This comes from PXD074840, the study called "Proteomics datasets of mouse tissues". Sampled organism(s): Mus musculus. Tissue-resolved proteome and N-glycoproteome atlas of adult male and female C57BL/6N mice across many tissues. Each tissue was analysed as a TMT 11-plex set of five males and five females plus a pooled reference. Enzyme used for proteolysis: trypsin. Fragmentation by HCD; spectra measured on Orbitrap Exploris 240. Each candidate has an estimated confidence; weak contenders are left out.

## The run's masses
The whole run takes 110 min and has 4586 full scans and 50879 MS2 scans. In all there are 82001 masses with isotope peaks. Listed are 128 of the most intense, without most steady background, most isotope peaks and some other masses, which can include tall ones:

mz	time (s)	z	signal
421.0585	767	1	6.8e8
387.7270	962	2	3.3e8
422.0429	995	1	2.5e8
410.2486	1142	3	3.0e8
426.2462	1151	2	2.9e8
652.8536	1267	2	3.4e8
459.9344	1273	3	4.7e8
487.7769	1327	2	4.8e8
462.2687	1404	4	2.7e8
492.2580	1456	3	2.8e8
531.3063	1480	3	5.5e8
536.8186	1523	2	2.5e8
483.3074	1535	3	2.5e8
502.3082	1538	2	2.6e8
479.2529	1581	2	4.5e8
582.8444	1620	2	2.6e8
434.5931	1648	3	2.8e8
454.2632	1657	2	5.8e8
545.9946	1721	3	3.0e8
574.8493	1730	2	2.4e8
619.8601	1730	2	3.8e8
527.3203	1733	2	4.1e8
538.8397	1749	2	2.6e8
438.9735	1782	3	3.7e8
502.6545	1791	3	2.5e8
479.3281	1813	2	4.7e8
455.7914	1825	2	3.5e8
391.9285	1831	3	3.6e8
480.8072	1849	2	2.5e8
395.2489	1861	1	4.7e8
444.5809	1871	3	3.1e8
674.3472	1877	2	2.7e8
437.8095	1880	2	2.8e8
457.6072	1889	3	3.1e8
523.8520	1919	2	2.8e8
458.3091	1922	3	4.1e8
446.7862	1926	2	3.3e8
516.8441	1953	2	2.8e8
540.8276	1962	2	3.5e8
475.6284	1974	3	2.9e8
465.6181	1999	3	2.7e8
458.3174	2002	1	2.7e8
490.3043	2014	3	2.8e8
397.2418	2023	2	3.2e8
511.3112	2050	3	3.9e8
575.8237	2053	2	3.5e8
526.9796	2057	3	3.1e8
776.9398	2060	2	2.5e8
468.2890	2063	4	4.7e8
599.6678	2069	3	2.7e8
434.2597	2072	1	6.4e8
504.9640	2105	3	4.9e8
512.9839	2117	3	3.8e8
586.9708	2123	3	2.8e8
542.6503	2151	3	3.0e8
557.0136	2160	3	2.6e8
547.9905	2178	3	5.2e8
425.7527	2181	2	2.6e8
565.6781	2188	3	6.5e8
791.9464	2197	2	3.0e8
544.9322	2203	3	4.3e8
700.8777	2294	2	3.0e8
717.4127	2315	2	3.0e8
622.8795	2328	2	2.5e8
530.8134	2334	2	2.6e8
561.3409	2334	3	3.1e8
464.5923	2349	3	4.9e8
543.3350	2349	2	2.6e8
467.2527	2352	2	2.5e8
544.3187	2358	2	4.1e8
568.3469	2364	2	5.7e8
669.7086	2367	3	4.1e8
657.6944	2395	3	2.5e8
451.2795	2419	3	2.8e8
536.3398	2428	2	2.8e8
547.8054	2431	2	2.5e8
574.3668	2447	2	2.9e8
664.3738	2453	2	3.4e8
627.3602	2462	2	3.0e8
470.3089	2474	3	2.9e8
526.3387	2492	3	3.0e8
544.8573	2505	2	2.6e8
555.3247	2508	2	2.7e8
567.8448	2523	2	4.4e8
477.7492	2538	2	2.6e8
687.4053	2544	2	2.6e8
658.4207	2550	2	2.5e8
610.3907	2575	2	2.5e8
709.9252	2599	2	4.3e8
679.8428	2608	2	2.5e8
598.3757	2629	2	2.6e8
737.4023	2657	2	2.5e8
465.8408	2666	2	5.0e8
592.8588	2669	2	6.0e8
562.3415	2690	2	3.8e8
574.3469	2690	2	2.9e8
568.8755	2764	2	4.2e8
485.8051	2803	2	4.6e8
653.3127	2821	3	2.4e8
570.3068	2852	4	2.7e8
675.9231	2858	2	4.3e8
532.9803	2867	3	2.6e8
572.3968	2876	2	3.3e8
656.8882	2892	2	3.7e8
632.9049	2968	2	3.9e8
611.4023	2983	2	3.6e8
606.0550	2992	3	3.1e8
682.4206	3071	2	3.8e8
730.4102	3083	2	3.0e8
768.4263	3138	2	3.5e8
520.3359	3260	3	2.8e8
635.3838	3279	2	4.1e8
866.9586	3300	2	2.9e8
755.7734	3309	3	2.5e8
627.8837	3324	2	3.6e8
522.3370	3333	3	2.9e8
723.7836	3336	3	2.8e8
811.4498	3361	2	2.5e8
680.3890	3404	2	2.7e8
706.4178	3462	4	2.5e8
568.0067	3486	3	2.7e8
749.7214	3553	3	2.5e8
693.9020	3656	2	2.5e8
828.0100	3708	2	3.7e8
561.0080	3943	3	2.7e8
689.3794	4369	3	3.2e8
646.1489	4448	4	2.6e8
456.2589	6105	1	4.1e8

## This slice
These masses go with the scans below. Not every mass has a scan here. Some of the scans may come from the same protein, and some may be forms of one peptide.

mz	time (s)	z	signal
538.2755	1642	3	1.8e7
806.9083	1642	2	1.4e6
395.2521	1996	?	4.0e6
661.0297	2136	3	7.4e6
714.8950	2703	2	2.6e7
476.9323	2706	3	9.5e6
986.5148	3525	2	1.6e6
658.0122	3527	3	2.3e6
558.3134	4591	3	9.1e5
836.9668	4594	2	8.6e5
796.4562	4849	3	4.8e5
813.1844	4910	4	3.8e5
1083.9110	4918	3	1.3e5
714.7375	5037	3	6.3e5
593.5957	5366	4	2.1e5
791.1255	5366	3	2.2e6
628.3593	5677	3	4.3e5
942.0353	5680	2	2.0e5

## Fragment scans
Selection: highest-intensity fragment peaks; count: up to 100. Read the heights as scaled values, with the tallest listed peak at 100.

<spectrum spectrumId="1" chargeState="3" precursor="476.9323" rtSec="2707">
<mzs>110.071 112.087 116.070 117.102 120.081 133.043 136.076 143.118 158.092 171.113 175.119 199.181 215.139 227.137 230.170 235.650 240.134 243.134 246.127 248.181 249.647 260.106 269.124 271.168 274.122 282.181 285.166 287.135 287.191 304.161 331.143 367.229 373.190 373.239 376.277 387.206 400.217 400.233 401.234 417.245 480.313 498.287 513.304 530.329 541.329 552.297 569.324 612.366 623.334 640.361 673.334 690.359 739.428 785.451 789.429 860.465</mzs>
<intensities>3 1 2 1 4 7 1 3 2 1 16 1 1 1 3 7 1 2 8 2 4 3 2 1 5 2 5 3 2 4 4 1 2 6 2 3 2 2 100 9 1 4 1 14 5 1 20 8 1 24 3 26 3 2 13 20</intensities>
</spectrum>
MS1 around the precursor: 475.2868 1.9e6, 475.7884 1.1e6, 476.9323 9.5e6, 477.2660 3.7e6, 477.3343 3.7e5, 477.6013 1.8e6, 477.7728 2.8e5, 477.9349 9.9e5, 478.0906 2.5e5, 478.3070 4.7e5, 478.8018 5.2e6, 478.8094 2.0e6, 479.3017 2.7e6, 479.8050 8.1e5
Top candidate: (tmt)-GNPAAVC(cam)LLER (prob. 99%)
Protein: Phenazine biosynthesis-like domain-containing protein 2 (Pbld2, Q9CXN7) (or a close relative)
Fragment assignments:
- y1, 175.119
- y2, 304.161
- y3, 417.245
- y4, 530.329
- y5, 690.359
- y6, 789.429
- y7, 860.465
- b1, 287.191
- b2, 401.234
- b3, 498.287
- b4, 569.324
- b5, 640.361
- b6, 739.428
- y1-NH3, 158.092
- y2-NH3, 287.135
- y3-NH3, 400.217
- y4-NH3, 513.304
- y5-NH3, 673.334
- b4-NH3, 552.297
- b5-NH3, 623.334
- a2, 373.239
- a4, 541.329
- a5, 612.366
- internal-AV-CO, 143.118
- internal-AV, 171.113
- internal-LE-CO, 215.139
- internal-PAA, 240.134
- internal-LE, 243.134
- internal-C(cam)L-CO, 246.127
- internal-VC(cam), 260.106
- internal-C(cam)L, 274.122
- internal-AVC(cam), 331.143
- internal-VC(cam)L, 373.190
- internal-C(cam)LL, 387.206
- R-NH3 immonium, 112.087
- C(cam) immonium, 133.043
- tag ion, 230.170

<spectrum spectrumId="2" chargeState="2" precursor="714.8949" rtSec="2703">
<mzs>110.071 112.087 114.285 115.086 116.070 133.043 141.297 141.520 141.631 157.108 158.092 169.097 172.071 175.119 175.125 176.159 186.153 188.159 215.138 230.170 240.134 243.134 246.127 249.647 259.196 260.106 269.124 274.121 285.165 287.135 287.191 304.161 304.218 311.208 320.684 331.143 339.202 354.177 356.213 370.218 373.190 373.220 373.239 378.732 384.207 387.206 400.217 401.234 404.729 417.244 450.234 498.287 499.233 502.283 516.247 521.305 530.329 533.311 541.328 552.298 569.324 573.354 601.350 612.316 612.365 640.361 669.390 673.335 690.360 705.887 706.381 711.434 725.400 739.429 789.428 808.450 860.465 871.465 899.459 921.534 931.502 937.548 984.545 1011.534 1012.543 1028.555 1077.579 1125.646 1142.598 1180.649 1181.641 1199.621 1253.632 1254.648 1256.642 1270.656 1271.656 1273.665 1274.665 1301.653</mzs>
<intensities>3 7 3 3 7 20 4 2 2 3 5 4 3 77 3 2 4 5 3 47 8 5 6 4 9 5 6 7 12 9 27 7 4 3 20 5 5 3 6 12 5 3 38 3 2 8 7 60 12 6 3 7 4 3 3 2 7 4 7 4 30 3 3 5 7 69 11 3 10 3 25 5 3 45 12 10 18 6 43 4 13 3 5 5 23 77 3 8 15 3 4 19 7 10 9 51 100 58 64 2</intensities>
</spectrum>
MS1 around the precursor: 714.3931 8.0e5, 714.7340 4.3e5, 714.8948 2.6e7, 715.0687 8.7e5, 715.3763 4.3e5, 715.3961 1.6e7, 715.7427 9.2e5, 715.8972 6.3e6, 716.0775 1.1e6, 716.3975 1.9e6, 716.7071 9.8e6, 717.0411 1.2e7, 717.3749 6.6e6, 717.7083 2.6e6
The same neutral mass as scan 1, at another charge and at about the same time. Shared peaks include that scan's b6, y1, y2, y3, y4, y5, y6 and y7.
Top candidate: (tmt)-GNPAAVC(cam)LLER (prob. 99%)
Protein: Phenazine biosynthesis-like domain-containing protein 2 (Pbld2, Q9CXN7) (or a close relative)
Fragment assignments:
- y1, 175.119
- y2, 304.161
- y3, 417.244
- y4, 530.329
- y5, 690.360
- y6, 789.428
- y7, 860.465
- y8, 931.502
- y9, 1028.555
- y10, 1142.598
- b1, 287.191
- b2, 401.234
- b3, 498.287
- b4, 569.324
- b5, 640.361
- b6, 739.429
- b7, 899.459
- b8, 1012.543
- y1-H2O, 157.108
- y1-NH3, 158.092
- y2-NH3, 287.135
- y3-NH3, 400.217
- y5-NH3, 673.335
- y9-NH3, 1011.534
- b2-NH3, 384.207
- b4-NH3, 552.298
- a1, 259.196
- a2, 373.239
- a4, 541.328
- a5, 612.365
- a6, 711.434
- a7, 871.465
- a8, 984.545
- prec-H2O(2+), 705.887
- prec-NH3(2+), 706.381
- internal-PA, 169.097
- internal-LE-CO, 215.138
- internal-PAA, 240.134
- internal-LE, 243.134
- internal-C(cam)L-CO, 246.127
- internal-VC(cam), 260.106
- internal-C(cam)L, 274.121
- internal-AVC(cam), 331.143
- internal-PAAV, 339.202
- internal-NPAA, 354.177
- internal-VC(cam)L, 373.190
- internal-C(cam)LL, 387.206
- internal-PAAVC(cam), 499.233
- internal-C(cam)LLE, 516.247
- internal-PAAVC(cam)L, 612.316
- R-NH3 immonium, 112.087
- C(cam) immonium, 133.043
- tag ion, 230.170

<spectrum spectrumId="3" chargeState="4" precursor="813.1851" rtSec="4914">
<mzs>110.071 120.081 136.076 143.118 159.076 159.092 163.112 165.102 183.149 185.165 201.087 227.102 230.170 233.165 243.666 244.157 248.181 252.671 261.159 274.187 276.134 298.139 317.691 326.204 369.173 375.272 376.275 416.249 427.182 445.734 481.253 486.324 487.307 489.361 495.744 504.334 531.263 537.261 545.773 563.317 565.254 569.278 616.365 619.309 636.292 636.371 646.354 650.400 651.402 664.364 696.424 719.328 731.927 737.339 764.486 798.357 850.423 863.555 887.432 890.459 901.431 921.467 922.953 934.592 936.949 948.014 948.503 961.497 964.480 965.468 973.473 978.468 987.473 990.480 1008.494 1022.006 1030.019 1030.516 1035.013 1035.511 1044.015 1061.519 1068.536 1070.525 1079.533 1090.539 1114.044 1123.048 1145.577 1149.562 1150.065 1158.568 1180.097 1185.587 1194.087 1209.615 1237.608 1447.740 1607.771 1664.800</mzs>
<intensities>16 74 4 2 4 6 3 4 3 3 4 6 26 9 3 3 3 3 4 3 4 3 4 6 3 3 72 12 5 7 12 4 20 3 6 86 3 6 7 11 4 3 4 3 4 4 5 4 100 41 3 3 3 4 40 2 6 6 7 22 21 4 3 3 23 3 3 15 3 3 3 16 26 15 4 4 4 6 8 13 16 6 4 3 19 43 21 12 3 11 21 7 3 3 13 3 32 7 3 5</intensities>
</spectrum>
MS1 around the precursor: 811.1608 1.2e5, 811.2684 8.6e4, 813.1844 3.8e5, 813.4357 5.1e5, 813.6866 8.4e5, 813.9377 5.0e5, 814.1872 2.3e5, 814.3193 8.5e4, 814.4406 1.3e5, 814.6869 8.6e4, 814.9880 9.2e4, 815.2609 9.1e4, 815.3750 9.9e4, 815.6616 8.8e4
Top candidate: (tmt)-WFTPEAEFPLC(cam)GHATLASAAVLFQK(tmt) (prob. 99%)
Protein: Phenazine biosynthesis-like domain-containing protein 2 (Pbld2, Q9CXN7)
Fragment assignments:
- y1, 376.275
- y2, 504.334
- y2(2+), 252.671
- y3, 651.402
- y3(2+), 326.204
- y4, 764.486
- y5, 863.555
- y6, 934.592
- b1, 416.249
- b2, 563.317
- b3, 664.364
- b5, 890.459
- b6, 961.497
- b7, 1090.539
- b8, 1237.608
- b10, 1447.740
- b11, 1607.771
- b12, 1664.800
- b13(2+), 901.431
- b14(2+), 936.949
- b15(2+), 987.473
- b16(2+), 1044.015
- b17(2+), 1079.533
- b18(2+), 1123.048
- b19(2+), 1158.568
- b20(2+), 1194.087
- y2-H2O, 486.324
- y2-NH3, 487.307
- y2-NH3(2+), 244.157
- y3-NH3(2+), 317.691
- b3-H2O, 646.354
- b15-H2O(2+), 978.468
- b16-H2O(2+), 1035.013
- b17-H2O(2+), 1070.525
- b18-H2O(2+), 1114.044
- b19-H2O(2+), 1149.562
- a3, 636.371
- a8, 1209.615
- internal-AS, 159.076
- internal-EA, 201.087
- internal-PE, 227.102
- internal-LF-CO, 233.165
- internal-LF, 261.159
- internal-FQ, 276.134
- internal-PEA, 298.139
- internal-PEAE, 427.182
- internal-PLC(cam)GH, 565.254
- internal-PLC(cam)GHA, 636.292
- H immonium, 110.071
- F immonium, 120.081
- W immonium, 159.092
- tag ion, 230.170
- b16-H2O(2+) iso1, 1035.511
- b19-H2O(2+) iso1, 1150.065

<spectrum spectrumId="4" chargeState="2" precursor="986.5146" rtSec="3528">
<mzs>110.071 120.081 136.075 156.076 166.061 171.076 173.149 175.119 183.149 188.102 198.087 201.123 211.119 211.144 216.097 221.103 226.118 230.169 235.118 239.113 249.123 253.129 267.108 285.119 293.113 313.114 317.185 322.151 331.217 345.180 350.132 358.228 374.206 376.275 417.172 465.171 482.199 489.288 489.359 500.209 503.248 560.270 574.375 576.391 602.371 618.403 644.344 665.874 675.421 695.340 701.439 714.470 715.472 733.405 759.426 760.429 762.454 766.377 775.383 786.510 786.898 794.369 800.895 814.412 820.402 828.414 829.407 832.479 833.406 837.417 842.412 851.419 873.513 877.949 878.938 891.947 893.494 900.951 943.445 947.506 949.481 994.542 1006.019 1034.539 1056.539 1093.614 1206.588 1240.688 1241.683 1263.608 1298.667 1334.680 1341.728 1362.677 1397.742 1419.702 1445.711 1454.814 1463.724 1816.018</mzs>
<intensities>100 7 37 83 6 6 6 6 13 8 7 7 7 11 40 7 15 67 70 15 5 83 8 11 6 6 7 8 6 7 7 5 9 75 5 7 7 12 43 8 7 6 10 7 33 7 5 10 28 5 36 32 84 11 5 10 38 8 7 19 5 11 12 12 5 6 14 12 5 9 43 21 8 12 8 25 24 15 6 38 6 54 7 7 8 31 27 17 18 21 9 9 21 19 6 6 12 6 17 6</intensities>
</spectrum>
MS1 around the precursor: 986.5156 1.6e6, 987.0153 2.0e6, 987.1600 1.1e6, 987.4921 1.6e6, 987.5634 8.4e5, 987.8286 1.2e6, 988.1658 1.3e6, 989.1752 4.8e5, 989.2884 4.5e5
Top candidate: NTNSTLTFVTMSGELK(tmt) (prob. 99%)
Protein: Phenazine biosynthesis-like domain-containing protein 2 (Pbld2, Q9CXN7)
Fragment assignments:
- y1, 376.275
- y2, 489.359
- y3, 618.403
- y4, 675.421
- y5, 762.454
- y6, 893.494
- y7, 994.542
- y8, 1093.614
- y9, 1240.688
- y10, 1341.728
- y11, 1454.814
- b2, 216.097
- b4, 417.172
- b2-H2O, 198.087
- b3-NH3, 313.114
- b5-H2O, 500.209
- a2, 188.102
- F immonium, 120.081
- tag ion, 230.169
- y9 iso1, 1241.683

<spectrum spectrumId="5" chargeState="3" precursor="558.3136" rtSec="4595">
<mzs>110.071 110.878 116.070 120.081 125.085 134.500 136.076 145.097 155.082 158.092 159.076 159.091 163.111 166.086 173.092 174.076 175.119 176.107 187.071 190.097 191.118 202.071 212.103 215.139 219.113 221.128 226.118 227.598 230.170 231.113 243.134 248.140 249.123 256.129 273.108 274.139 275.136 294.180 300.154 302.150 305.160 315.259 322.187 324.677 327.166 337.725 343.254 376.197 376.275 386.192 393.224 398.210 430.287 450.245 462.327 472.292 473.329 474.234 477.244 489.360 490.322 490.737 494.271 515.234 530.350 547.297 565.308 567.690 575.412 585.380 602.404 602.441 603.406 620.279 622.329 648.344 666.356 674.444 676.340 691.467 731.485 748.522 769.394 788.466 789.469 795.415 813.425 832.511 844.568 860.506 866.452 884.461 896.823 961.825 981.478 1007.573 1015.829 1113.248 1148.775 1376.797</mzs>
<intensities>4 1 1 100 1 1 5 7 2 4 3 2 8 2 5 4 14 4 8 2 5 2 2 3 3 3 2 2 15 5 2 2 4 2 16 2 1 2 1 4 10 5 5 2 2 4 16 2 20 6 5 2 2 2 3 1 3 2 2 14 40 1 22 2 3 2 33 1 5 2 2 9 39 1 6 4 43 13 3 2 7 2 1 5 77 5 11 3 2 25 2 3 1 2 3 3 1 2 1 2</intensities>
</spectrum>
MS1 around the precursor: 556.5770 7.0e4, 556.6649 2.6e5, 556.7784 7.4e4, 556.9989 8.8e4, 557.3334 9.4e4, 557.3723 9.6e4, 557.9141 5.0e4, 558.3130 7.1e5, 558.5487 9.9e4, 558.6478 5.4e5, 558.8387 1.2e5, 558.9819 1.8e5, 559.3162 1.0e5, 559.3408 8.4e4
Top candidate: (tmt)-IFIADAFTATAFR (prob. 99%)
Protein: Phenazine biosynthesis-like domain-containing protein 2 (Pbld2, Q9CXN7) (or a close relative)
Fragment assignments:
- y1, 175.119
- y2, 322.187
- y3, 393.224
- y4, 494.271
- y5, 565.308
- y6, 666.356
- y7, 813.425
- y8, 884.461
- b1, 343.254
- b2, 490.322
- b3, 603.406
- b4, 674.444
- b5, 789.469
- b6, 860.506
- b7, 1007.573
- y1-NH3, 158.092
- y2-NH3, 305.160
- y3-NH3, 376.197
- y4-NH3, 477.244
- y5-H2O, 547.297
- y6-H2O, 648.344
- y6-H2O(2+), 324.677
- y7-H2O, 795.415
- y7-H2O(2+), 398.210
- y8-H2O, 866.452
- y9-H2O, 981.478
- a1, 315.259
- a2, 462.327
- a3, 575.412
- a6, 832.511
- internal-TA-CO, 145.097
- internal-TA-H2O, 155.082
- internal-AD-CO, 159.076
- internal-TA, 173.092
- internal-AD, 187.071
- internal-AF-CO, 191.118
- internal-AF, 219.113
- internal-FT-CO, 221.128
- internal-FT-H2O, 231.113
- internal-FT, 249.123
- internal-TAT-H2O, 256.129
- internal-TAT, 274.139
- internal-IAD, 300.154
- F immonium, 120.081
- tag ion, 230.170

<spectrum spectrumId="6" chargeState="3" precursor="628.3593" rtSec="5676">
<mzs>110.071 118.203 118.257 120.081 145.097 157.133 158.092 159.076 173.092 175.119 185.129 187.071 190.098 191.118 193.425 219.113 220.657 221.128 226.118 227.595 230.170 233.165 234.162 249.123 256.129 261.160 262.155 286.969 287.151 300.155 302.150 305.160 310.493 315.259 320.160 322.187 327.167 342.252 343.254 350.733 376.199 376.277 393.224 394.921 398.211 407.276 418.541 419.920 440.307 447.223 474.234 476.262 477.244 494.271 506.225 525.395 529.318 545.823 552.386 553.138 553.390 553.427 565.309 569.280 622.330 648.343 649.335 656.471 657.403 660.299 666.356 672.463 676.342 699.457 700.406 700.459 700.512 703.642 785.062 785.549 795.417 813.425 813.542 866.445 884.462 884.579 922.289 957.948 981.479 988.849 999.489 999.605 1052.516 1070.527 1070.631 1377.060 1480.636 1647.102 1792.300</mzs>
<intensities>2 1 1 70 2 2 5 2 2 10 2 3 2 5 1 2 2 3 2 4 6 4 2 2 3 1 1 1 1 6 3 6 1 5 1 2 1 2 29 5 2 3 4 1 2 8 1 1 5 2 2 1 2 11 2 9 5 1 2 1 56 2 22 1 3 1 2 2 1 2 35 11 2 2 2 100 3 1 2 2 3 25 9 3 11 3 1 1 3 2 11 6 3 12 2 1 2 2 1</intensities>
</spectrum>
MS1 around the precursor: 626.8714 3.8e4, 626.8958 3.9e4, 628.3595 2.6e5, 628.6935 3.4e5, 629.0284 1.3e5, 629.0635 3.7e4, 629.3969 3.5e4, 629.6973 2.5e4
Relative to scan 5, this peptide measures about 210.14 Da heavier. Shared peaks include scan 5's y1, y2, y3, y4, y5, y6, y7 and y8. Moved by the same mass: scan 5's b2 to 700.459 (b4 here), b3 to 813.542 (b5 here), b4 to 884.579 (b6 here), b5 to 999.605 (b7 here).
Top candidate: (tmt)-LPIFIADAFTATAFR (prob. 99%)
Protein: Phenazine biosynthesis-like domain-containing protein 2 (Pbld2, Q9CXN7) (or a close relative)
Fragment assignments:
- y1, 175.119
- y2, 322.187
- y3, 393.224
- y4, 494.271
- y5, 565.309
- y6, 666.356
- y7, 813.425
- y8, 884.462
- y9, 999.489
- y10, 1070.527
- b1, 343.254
- b2, 440.307
- b3, 553.390
- b4, 700.459
- b5, 813.542
- b6, 884.579
- b7, 999.605
- y1-NH3, 158.092
- y2-NH3, 305.160
- y3-NH3, 376.199
- y4-H2O, 476.262
- y4-NH3, 477.244
- y6-H2O, 648.343
- y6-NH3, 649.335
- y7-H2O, 795.417
- y7-H2O(2+), 398.211
- y8-H2O, 866.445
- y9-H2O, 981.479
- y10-H2O, 1052.516
- a1, 315.259
- a3, 525.395
- a4, 672.463
- a5, 785.549
- internal-TA-CO, 145.097
- internal-IA-CO, 157.133
- internal-AD-CO, 159.076
- internal-TA, 173.092
- internal-IA, 185.129
- internal-AD, 187.071
- internal-AF-CO, 191.118
- internal-AF, 219.113
- internal-FT-CO, 221.128
- internal-IF-CO, 233.165
- internal-FT, 249.123
- internal-IF, 261.160
- internal-IAD, 300.155
- internal-AFT-H2O, 302.150
- internal-AFT, 320.160
- internal-FIAD, 447.223
- F immonium, 120.081
- tag ion, 230.170

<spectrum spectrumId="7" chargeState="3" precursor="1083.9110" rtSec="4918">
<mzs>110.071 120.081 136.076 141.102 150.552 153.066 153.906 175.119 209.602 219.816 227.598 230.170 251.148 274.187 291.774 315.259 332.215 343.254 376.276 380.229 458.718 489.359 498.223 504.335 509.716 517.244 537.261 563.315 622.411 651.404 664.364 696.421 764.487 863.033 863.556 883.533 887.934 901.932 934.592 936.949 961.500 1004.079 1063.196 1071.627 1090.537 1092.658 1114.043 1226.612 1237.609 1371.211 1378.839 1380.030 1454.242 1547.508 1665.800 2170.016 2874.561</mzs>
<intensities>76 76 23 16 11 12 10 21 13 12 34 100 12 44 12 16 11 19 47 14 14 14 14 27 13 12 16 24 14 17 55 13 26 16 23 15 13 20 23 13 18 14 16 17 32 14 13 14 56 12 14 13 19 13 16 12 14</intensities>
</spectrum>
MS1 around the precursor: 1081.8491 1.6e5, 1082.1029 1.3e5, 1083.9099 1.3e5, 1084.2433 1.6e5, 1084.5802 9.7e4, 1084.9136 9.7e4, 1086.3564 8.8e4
The same neutral mass as scan 3, in a different charge state and at about the same time. Shared peaks include scan 3's b8, b14(2+), y1, y2, y3, y4, y5 and y6.
Top candidate: (tmt)-WFTPEAEFPLC(cam)GHATLASAAVLFQK(tmt) (prob. 99%)
Protein: Phenazine biosynthesis-like domain-containing protein 2 (Pbld2, Q9CXN7)
Fragment assignments:
- y1, 376.276
- y2, 504.335
- y3, 651.404
- y4, 764.487
- y5, 863.556
- y6, 934.592
- y8, 1092.658
- b2, 563.315
- b3, 664.364
- b6, 961.500
- b7, 1090.537
- b8, 1237.609
- b14(2+), 936.949
- b18-H2O(2+), 1114.043
- H immonium, 110.071
- F immonium, 120.081
- tag ion, 230.170

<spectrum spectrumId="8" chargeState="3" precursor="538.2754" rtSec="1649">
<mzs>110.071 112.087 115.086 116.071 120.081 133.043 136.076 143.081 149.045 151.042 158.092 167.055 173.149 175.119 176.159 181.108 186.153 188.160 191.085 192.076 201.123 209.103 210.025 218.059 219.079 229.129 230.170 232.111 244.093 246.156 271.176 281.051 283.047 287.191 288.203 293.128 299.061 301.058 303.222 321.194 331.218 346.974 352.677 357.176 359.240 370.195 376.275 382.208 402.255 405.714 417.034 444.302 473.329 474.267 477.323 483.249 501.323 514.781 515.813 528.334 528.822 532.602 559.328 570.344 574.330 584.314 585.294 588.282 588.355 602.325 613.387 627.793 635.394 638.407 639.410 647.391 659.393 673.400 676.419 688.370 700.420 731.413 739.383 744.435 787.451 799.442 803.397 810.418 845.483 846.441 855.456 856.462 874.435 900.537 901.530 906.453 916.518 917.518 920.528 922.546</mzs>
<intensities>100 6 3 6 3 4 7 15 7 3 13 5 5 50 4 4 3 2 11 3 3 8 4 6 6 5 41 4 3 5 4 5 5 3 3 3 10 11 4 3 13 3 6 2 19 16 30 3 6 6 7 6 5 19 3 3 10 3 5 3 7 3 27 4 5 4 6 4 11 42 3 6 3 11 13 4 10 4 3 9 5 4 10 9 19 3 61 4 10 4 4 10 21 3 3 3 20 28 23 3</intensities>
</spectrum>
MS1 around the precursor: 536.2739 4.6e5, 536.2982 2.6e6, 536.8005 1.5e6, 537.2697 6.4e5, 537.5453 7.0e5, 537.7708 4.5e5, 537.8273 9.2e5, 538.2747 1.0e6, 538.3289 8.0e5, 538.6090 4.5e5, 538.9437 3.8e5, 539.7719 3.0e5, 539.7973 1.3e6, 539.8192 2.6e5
Top candidate: (tmt)-TLDEDAHQDIAR (prob. 99%)
Protein: Phenazine biosynthesis-like domain-containing protein 2 (Pbld2, Q9CXN7)
Fragment assignments:
- y1, 175.119
- y2, 246.156
- y3, 359.240
- y4, 474.267
- y5, 602.325
- y6, 739.383
- y6(2+), 370.195
- y7, 810.418
- y7(2+), 405.714
- b1, 331.218
- b2, 444.302
- b3, 559.328
- b4, 688.370
- b5, 803.397
- b6, 874.435
- b9(2+), 627.793
- y1-NH3, 158.092
- y2-NH3, 229.129
- y5-H2O, 584.314
- y5-NH3, 585.294
- a1, 303.222
- a6, 846.441
- prec-NH3(3+), 532.602
- internal-AH-CO, 181.108
- internal-AH, 209.103
- internal-QD, 244.093
- internal-QDI, 357.176
- H immonium, 110.071
- R-NH3 immonium, 112.087
- tag ion, 230.170

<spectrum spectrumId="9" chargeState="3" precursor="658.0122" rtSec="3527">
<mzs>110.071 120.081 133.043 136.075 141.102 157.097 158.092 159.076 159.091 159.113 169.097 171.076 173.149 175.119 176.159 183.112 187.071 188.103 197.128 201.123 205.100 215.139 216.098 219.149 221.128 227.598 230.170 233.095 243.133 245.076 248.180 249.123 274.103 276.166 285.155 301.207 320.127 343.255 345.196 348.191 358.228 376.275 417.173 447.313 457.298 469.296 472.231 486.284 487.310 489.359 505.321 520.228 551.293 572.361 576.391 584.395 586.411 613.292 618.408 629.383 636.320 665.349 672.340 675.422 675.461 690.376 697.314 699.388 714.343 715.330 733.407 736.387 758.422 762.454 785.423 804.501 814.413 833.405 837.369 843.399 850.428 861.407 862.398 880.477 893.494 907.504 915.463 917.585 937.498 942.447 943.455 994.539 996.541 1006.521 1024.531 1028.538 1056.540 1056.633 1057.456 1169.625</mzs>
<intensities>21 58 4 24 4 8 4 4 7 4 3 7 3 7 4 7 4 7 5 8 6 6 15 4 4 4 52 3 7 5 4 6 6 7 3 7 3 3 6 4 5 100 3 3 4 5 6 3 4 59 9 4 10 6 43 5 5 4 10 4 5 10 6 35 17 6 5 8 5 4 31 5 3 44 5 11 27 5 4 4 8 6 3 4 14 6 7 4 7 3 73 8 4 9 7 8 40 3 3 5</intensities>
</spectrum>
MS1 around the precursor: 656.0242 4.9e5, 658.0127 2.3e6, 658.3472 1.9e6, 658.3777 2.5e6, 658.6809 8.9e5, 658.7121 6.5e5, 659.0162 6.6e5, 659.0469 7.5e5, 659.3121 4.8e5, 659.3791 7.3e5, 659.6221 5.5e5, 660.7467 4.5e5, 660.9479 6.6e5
Same neutral mass as scan 4, in a different charge state and at about the same time. Shared peaks include scan 4's b2, b4, y1, y2, y4, y5, y6 and y7.
Top candidate: NTNSTLTFVTMSGELK(tmt) (prob. 99%)
Protein: Phenazine biosynthesis-like domain-containing protein 2 (Pbld2, Q9CXN7)
Fragment assignments:
- y1, 376.275
- y2, 489.359
- y4, 675.422
- y5, 762.454
- y6, 893.494
- y7, 994.539
- b2, 216.098
- b4, 417.173
- b6-H2O, 613.292
- b7-H2O, 714.343
- b7-NH3, 715.330
- b8-H2O, 861.407
- b8-NH3, 862.398
- a2, 188.103
- internal-SGE, 274.103
- internal-TMS, 320.127
- internal-TFV, 348.191
- F immonium, 120.081
- tag ion, 230.170

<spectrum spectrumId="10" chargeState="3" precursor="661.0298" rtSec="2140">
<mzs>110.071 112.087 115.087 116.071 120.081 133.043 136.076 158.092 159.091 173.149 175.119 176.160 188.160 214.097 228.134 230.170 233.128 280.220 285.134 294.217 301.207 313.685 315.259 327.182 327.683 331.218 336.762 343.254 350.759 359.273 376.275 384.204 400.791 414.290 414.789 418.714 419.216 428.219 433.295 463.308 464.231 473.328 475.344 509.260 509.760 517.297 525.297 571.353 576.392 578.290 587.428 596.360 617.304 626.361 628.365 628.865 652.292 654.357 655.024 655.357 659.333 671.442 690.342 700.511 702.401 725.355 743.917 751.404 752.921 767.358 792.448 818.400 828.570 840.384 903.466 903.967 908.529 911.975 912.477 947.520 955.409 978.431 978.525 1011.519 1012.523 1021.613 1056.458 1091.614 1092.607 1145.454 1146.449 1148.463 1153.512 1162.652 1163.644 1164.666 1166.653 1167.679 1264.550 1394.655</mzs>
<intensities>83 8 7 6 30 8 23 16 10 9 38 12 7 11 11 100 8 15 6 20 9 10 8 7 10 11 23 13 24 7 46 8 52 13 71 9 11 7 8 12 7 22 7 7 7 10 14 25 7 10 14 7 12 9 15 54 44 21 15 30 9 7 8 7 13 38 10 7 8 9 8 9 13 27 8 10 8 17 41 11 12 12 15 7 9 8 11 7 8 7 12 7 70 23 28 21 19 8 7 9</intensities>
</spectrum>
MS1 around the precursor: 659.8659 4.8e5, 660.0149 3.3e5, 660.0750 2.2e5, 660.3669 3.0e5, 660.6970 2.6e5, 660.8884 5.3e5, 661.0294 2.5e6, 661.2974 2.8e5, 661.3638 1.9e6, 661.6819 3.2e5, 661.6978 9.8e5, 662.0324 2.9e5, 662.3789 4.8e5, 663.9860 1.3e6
Top candidate: (tmt)-K(tmt)LQPTDDFTQSSR (prob. 99%)
Protein: Phenazine biosynthesis-like domain-containing protein 2 (Pbld2, Q9CXN7)
Fragment assignments:
- y1, 175.119
- y5, 578.290
- y6, 725.355
- y7, 840.384
- y8, 955.409
- y9, 1056.458
- y10, 1153.512
- y12, 1394.655
- b1, 587.428
- b1(2+), 294.217
- b2, 700.511
- b2(2+), 350.759
- b3, 828.570
- b3(2+), 414.789
- b6(2+), 571.353
- b7(2+), 628.865
- b8(2+), 702.401
- b9(2+), 752.921
- y1-NH3, 158.092
- y11-NH3, 1264.550
- b9-H2O(2+), 743.917
- prec-H2O(3+), 655.024
- prec-NH3(3+), 655.357
- R-NH3 immonium, 112.087
- F immonium, 120.081
- tag ion, 230.170

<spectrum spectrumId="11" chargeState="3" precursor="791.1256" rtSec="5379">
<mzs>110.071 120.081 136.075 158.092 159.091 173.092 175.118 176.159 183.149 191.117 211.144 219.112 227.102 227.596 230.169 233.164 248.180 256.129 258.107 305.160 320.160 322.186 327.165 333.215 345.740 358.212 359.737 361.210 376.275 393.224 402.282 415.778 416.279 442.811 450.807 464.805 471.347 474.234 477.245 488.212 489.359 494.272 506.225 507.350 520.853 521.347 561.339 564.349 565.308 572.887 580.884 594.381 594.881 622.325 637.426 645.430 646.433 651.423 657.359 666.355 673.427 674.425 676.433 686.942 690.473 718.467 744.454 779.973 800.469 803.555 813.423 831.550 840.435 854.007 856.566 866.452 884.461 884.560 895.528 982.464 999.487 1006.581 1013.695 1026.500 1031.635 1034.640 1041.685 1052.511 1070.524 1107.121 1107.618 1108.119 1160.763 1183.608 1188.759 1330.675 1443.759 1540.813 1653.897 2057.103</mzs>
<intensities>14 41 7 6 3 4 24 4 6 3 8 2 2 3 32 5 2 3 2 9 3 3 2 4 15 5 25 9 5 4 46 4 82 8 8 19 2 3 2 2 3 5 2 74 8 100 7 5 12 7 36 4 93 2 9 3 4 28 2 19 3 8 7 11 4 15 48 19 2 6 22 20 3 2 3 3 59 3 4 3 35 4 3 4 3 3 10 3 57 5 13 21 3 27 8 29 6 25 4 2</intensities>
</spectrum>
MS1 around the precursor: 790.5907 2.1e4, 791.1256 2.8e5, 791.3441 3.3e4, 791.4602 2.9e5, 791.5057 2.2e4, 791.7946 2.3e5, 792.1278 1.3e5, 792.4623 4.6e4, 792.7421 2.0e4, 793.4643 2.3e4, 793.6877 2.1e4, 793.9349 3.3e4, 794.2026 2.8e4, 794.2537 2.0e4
Relative to scan 6, this peptide measures about 488.30 Da heavier. The peaks in common include that scan's y3, y4, y5, y6, y7, y8, y9 and y10. Shifted by that mass: scan 6's b1 to 831.550 (b3 here), b3 to 1041.685 (b5 here), b4 to 1188.759 (b6 here).
Top candidate: (tmt)-MK(tmt)LPIFIADAFTATAFR (prob. 99%)
Protein: Phenazine biosynthesis-like domain-containing protein 2 (Pbld2, Q9CXN7) (or a close relative)
Fragment assignments:
- y1, 175.118
- y2, 322.186
- y3, 393.224
- y4, 494.272
- y5, 565.308
- y6, 666.355
- y7, 813.423
- y8, 884.461
- y9, 999.487
- y10, 1070.524
- y11, 1183.608
- y12, 1330.675
- y13, 1443.759
- y14, 1540.813
- y15, 1653.897
- b1, 361.210
- b2, 718.467
- b2(2+), 359.737
- b3, 831.550
- b3(2+), 416.279
- b4(2+), 464.805
- b5, 1041.685
- b5(2+), 521.347
- b6, 1188.759
- b6(2+), 594.881
- b7(2+), 651.423
- b8(2+), 686.942
- b9(2+), 744.454
- b10(2+), 779.973
- y1-NH3, 158.092
- y2-NH3, 305.160
- y4-NH3, 477.245
- y8-H2O, 866.452
- y9-NH3, 982.464
- y10-H2O, 1052.511
- a1, 333.215
- a2, 690.473
- a3, 803.555
- a5, 1013.695
- a6, 1160.763
- internal-TA, 173.092
- internal-LP-CO, 183.149
- internal-AF-CO, 191.117
- internal-LP, 211.144
- internal-AF, 219.112
- internal-ADA, 258.107
- internal-AFT, 320.160
- internal-PIF, 358.212
- internal-K(tmt)L, 471.347
- internal-PIFIAD, 657.359
- F immonium, 120.081
- tag ion, 230.169

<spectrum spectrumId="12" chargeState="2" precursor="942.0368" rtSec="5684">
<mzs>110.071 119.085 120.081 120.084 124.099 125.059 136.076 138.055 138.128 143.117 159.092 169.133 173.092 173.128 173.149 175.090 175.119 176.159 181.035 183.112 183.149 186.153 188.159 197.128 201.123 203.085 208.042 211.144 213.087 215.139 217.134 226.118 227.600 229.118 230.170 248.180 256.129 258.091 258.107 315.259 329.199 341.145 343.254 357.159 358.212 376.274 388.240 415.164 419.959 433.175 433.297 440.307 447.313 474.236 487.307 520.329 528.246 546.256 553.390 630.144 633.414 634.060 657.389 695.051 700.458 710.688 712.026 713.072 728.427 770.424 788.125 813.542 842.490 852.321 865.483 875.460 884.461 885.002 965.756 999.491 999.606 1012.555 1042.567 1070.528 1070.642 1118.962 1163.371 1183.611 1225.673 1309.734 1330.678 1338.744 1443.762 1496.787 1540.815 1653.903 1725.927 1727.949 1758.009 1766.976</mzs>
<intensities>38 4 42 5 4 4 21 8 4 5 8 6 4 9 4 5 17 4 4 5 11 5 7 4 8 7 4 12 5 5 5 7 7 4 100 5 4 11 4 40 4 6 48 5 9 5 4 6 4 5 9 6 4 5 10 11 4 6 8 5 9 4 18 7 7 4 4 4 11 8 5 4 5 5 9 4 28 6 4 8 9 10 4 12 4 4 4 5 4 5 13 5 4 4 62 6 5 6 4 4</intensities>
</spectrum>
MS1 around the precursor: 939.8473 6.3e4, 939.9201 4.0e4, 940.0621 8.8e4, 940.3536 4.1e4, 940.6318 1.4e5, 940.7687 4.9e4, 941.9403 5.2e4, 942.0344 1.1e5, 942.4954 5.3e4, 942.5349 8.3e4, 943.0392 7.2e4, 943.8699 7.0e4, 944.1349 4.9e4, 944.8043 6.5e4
Same neutral mass as scan 6, at another charge and at about the same time. The peaks in common include that scan's b3, b4, b5, b7, y1, y8, y9 and y10.
Top candidate: (tmt)-LPIFIADAFTATAFR (prob. 99%)
Protein: Phenazine biosynthesis-like domain-containing protein 2 (Pbld2, Q9CXN7) (or a close relative)
Fragment assignments:
- y1, 175.119
- y8, 884.461
- y9, 999.491
- y10, 1070.528
- y11, 1183.611
- y12, 1330.678
- y13, 1443.762
- y14, 1540.815
- b1, 343.254
- b2, 440.307
- b3, 553.390
- b4, 700.458
- b5, 813.542
- b7, 999.606
- b8, 1070.642
- a1, 315.259
- internal-ADA, 258.107
- internal-PIF, 358.212
- F immonium, 120.081
- tag ion, 230.170

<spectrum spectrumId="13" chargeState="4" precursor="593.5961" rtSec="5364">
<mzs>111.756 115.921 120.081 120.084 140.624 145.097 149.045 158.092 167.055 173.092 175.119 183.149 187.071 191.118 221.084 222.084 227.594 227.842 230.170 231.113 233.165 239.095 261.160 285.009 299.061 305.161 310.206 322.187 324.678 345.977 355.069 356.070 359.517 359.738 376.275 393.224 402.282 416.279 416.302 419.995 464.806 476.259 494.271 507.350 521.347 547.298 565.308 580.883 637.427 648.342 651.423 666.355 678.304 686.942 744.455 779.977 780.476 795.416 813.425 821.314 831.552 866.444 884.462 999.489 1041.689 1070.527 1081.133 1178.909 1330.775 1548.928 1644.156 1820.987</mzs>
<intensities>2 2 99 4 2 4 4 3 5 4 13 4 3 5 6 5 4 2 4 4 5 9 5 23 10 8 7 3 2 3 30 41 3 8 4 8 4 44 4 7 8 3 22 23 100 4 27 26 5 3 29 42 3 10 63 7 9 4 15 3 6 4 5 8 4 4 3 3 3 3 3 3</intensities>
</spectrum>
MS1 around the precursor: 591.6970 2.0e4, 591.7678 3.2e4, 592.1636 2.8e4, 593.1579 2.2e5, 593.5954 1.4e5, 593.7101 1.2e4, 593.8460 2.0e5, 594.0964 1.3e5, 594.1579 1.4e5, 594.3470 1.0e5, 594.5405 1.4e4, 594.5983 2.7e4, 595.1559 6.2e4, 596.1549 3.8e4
Same neutral mass as scan 11, at another charge and at about the same time. The peaks in common include that scan's y3, y4, y5, y6, y7, y8, y9 and y10.
Top candidate: (tmt)-MK(tmt)LPIFIADAFTATAFR (prob. 99%)
Protein: Phenazine biosynthesis-like domain-containing protein 2 (Pbld2, Q9CXN7) (or a close relative)
Fragment assignments:
- y1, 175.119
- y2, 322.187
- y3, 393.224
- y4, 494.271
- y5, 565.308
- y6, 666.355
- y7, 813.425
- y8, 884.462
- y9, 999.489
- y10, 1070.527
- b2(2+), 359.738
- b3, 831.552
- b3(2+), 416.279
- b4(2+), 464.806
- b5, 1041.689
- b5(2+), 521.347
- b7(2+), 651.423
- b8(2+), 686.942
- b9(2+), 744.455
- b10(2+), 779.977
- y1-NH3, 158.092
- y2-NH3, 305.161
- y4-H2O, 476.259
- y5-H2O, 547.298
- y6-H2O, 648.342
- y6-H2O(2+), 324.678
- y7-H2O, 795.416
- y8-H2O, 866.444
- internal-TA-CO, 145.097
- internal-TA, 173.092
- internal-AD, 187.071
- internal-IF-CO, 233.165
- internal-IF, 261.160
- F immonium, 120.081
- tag ion, 230.170
- b10(2+) iso1, 780.476

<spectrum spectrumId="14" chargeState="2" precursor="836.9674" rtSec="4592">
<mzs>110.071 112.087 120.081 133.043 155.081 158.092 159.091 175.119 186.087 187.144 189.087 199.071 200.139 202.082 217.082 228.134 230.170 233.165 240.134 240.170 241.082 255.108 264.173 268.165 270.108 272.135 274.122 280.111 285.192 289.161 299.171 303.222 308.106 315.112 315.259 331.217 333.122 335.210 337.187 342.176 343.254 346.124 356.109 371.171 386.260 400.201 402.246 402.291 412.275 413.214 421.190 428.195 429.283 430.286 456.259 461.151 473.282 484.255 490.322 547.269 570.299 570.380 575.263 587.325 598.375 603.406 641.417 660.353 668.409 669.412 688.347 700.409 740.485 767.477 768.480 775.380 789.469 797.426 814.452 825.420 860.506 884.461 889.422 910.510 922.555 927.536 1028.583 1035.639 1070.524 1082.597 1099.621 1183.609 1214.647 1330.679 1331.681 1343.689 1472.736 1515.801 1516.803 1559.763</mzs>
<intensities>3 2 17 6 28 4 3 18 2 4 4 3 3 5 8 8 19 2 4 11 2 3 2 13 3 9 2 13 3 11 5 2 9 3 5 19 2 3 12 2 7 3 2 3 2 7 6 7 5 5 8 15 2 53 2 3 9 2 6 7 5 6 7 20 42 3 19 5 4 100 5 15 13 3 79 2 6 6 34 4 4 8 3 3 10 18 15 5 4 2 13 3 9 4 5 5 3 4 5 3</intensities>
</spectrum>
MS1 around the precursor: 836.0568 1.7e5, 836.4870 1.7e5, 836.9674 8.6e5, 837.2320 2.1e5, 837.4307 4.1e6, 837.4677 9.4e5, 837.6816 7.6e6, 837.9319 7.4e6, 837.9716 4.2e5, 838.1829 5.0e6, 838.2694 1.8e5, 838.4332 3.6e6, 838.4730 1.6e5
Same neutral mass as scan 5, in a different charge state and at about the same time. Recurring here: scan 5's b1, b2, b3, b5, b6, y1 and y8.
Top candidate: (tmt)-IFIADAFTATAFR (prob. 70%)
Protein: Phenazine biosynthesis-like domain-containing protein 2 (Pbld2, Q9CXN7) (or a close relative), if the peptide is right
Fragment assignments:
- y1, 175.119
- y8, 884.461
- y10, 1070.524
- y11, 1183.609
- y12, 1330.679
- b1, 343.254
- b2, 490.322
- b3, 603.406
- b5, 789.469
- b6, 860.506
- y1-NH3, 158.092
- a1, 315.259
- R-NH3 immonium, 112.087
- F immonium, 120.081
- tag ion, 230.170
- y12 iso1, 1331.681

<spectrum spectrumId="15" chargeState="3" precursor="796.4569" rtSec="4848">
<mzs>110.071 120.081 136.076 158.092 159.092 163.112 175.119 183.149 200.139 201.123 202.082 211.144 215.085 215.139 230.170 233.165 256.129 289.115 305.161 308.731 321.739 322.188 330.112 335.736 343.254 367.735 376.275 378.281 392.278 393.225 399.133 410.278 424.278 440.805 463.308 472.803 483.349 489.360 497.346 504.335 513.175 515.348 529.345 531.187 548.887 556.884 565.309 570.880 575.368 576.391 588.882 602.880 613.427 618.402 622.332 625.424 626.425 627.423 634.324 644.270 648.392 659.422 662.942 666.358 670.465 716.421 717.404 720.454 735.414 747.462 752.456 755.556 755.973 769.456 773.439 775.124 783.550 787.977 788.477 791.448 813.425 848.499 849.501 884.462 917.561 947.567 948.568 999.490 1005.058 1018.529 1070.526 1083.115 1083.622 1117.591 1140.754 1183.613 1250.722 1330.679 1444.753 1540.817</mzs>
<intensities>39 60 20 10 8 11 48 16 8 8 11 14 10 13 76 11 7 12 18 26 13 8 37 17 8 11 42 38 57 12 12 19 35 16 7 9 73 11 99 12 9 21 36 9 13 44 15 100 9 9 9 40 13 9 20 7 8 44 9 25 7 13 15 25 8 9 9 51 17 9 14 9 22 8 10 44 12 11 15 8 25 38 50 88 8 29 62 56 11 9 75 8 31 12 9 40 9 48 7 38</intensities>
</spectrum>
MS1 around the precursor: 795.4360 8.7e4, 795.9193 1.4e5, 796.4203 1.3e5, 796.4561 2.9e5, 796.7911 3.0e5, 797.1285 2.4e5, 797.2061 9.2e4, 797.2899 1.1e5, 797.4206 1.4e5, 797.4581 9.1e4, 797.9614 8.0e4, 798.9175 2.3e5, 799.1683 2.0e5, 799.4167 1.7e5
Against scan 13, the neutral mass is about 15.99 Da heavier. Shared peaks include that scan's y2, y3, y5, y6, y7, y8, y9 and y10. Moved by the same mass, divided by the ion's charge: scan 13's b2(2+) to 367.735, b3(2+) to 424.278, b4(2+) to 472.803, b5(2+) to 529.345, b7(2+) to 659.422.
Top candidate: (tmt)-M(ox)K(tmt)LPIFIADAFTATAFR (prob. 99%)
Protein: Phenazine biosynthesis-like domain-containing protein 2 (Pbld2, Q9CXN7) (or a close relative)
Fragment assignments:
- y1, 175.119
- y2, 322.188
- y3, 393.225
- y5, 565.309
- y6, 666.358
- y7, 813.425
- y8, 884.462
- y9, 999.490
- y10, 1070.526
- y11, 1183.613
- y12, 1330.679
- y14, 1540.817
- b2(2+), 367.735
- b3(2+), 424.278
- b4(2+), 472.803
- b5(2+), 529.345
- b6(2+), 602.880
- b7(2+), 659.422
- b9(2+), 752.456
- b10(2+), 787.977
- y1-NH3, 158.092
- y2-NH3, 305.161
- b2-CH4SO, 670.465
- b3-CH4SO, 783.550
- b6-CH4SO, 1140.754
- prec-CH4SO(3+), 775.124
- F immonium, 120.081
- tag ion, 230.170
- b10(2+) iso1, 788.477

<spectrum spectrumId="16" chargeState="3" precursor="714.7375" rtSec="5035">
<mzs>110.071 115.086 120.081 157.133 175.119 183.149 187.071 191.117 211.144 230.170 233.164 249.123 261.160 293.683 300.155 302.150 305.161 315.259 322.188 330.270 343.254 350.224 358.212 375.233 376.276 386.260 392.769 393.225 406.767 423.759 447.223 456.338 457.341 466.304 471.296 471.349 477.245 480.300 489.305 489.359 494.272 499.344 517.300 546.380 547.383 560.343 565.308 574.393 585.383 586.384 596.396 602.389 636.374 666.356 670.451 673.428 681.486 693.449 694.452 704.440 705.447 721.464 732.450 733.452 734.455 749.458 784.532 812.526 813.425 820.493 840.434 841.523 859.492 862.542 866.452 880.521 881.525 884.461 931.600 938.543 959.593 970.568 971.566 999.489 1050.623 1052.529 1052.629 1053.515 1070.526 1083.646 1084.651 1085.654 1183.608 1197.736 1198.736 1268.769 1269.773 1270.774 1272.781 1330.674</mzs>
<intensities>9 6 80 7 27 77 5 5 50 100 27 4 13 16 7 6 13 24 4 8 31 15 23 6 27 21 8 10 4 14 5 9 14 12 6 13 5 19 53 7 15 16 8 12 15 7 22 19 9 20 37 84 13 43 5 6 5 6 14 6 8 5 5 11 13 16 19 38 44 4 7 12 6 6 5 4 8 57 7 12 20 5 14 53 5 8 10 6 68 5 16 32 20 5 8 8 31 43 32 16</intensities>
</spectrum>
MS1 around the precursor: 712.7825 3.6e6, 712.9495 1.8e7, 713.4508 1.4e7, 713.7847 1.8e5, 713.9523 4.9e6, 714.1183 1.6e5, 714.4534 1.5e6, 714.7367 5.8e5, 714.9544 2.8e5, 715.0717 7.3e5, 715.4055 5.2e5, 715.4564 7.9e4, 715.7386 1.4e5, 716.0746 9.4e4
Against scan 11, this peptide measures about 229.16 Da lighter. Recurring here: scan 11's y5, y6, y7, y8, y9, y10, y11 and y12. Shifted by that mass, divided by the ion's charge: scan 11's b2 to 489.305, b3 to 602.389, b4(2+) to 350.224, b5 to 812.526, b5(2+) to 406.767.
Top candidate: MK(tmt)LPIFIADAFTATAFR (prob. 99%)
Protein: Phenazine biosynthesis-like domain-containing protein 2 (Pbld2, Q9CXN7) (or a close relative)
Fragment assignments:
- y1, 175.119
- y2, 322.188
- y3, 393.225
- y4, 494.272
- y5, 565.308
- y6, 666.356
- y7, 813.425
- y8, 884.461
- y9, 999.489
- y10, 1070.526
- y11, 1183.608
- y12, 1330.674
- b2, 489.305
- b3, 602.389
- b4(2+), 350.224
- b5, 812.526
- b5(2+), 406.767
- b6, 959.593
- b6(2+), 480.300
- y2-NH3, 305.161
- y4-NH3, 477.245
- y8-H2O, 866.452
- b2-H2O, 471.296
- a3, 574.393
- a5, 784.532
- a6, 931.600
- internal-LP-CO, 183.149
- internal-AD, 187.071
- internal-LP, 211.144
- internal-IF-CO, 233.164
- internal-FT, 249.123
- internal-IF, 261.160
- internal-IAD, 300.155
- internal-PIF, 358.212
- internal-FIAD, 447.223
- internal-K(tmt)L, 471.349
- internal-K(tmt)LPI, 681.486
- F immonium, 120.081
- tag ion, 230.170

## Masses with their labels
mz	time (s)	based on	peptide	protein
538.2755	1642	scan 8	(tmt)-TLDEDAHQDIAR	Pbld2
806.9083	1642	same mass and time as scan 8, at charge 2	(tmt)-TLDEDAHQDIAR	Pbld2
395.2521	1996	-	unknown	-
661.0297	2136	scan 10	(tmt)-K(tmt)LQPTDDFTQSSR	Pbld2
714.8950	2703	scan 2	(tmt)-GNPAAVC(cam)LLER	Pbld2 (or a close relative)
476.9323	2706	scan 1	(tmt)-GNPAAVC(cam)LLER	Pbld2 (or a close relative)
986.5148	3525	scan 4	NTNSTLTFVTMSGELK(tmt)	Pbld2
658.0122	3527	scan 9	NTNSTLTFVTMSGELK(tmt)	Pbld2
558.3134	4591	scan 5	(tmt)-IFIADAFTATAFR	Pbld2 (or a close relative)
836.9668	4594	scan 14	(tmt)-IFIADAFTATAFR (uncertain)	Pbld2 (or a close relative), if the peptide is right
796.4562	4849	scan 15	(tmt)-M(ox)K(tmt)LPIFIADAFTATAFR	Pbld2 (or a close relative)
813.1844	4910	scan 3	(tmt)-WFTPEAEFPLC(cam)GHATLASAAVLFQK(tmt)	Pbld2
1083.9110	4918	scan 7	(tmt)-WFTPEAEFPLC(cam)GHATLASAAVLFQK(tmt)	Pbld2
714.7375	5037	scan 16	MK(tmt)LPIFIADAFTATAFR	Pbld2 (or a close relative)
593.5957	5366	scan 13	(tmt)-MK(tmt)LPIFIADAFTATAFR	Pbld2 (or a close relative)
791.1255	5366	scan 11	(tmt)-MK(tmt)LPIFIADAFTATAFR	Pbld2 (or a close relative)
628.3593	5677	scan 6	(tmt)-LPIFIADAFTATAFR	Pbld2 (or a close relative)
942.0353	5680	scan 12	(tmt)-LPIFIADAFTATAFR	Pbld2 (or a close relative)

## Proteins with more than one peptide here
- Scans 1, 2, 3, 4, 5, 6, 7, 8, 9, 10, 11, 12, 13, 15 and 16: 8 peptides of Phenazine biosynthesis-like domain-containing protein 2 (Pbld2, Q9CXN7). These scans cover residues 1-40, 52-64, 69-93 and 96-111 of its 288 residues. 4 of the peptides could also come from a close relative. Scan 14 may belong here too.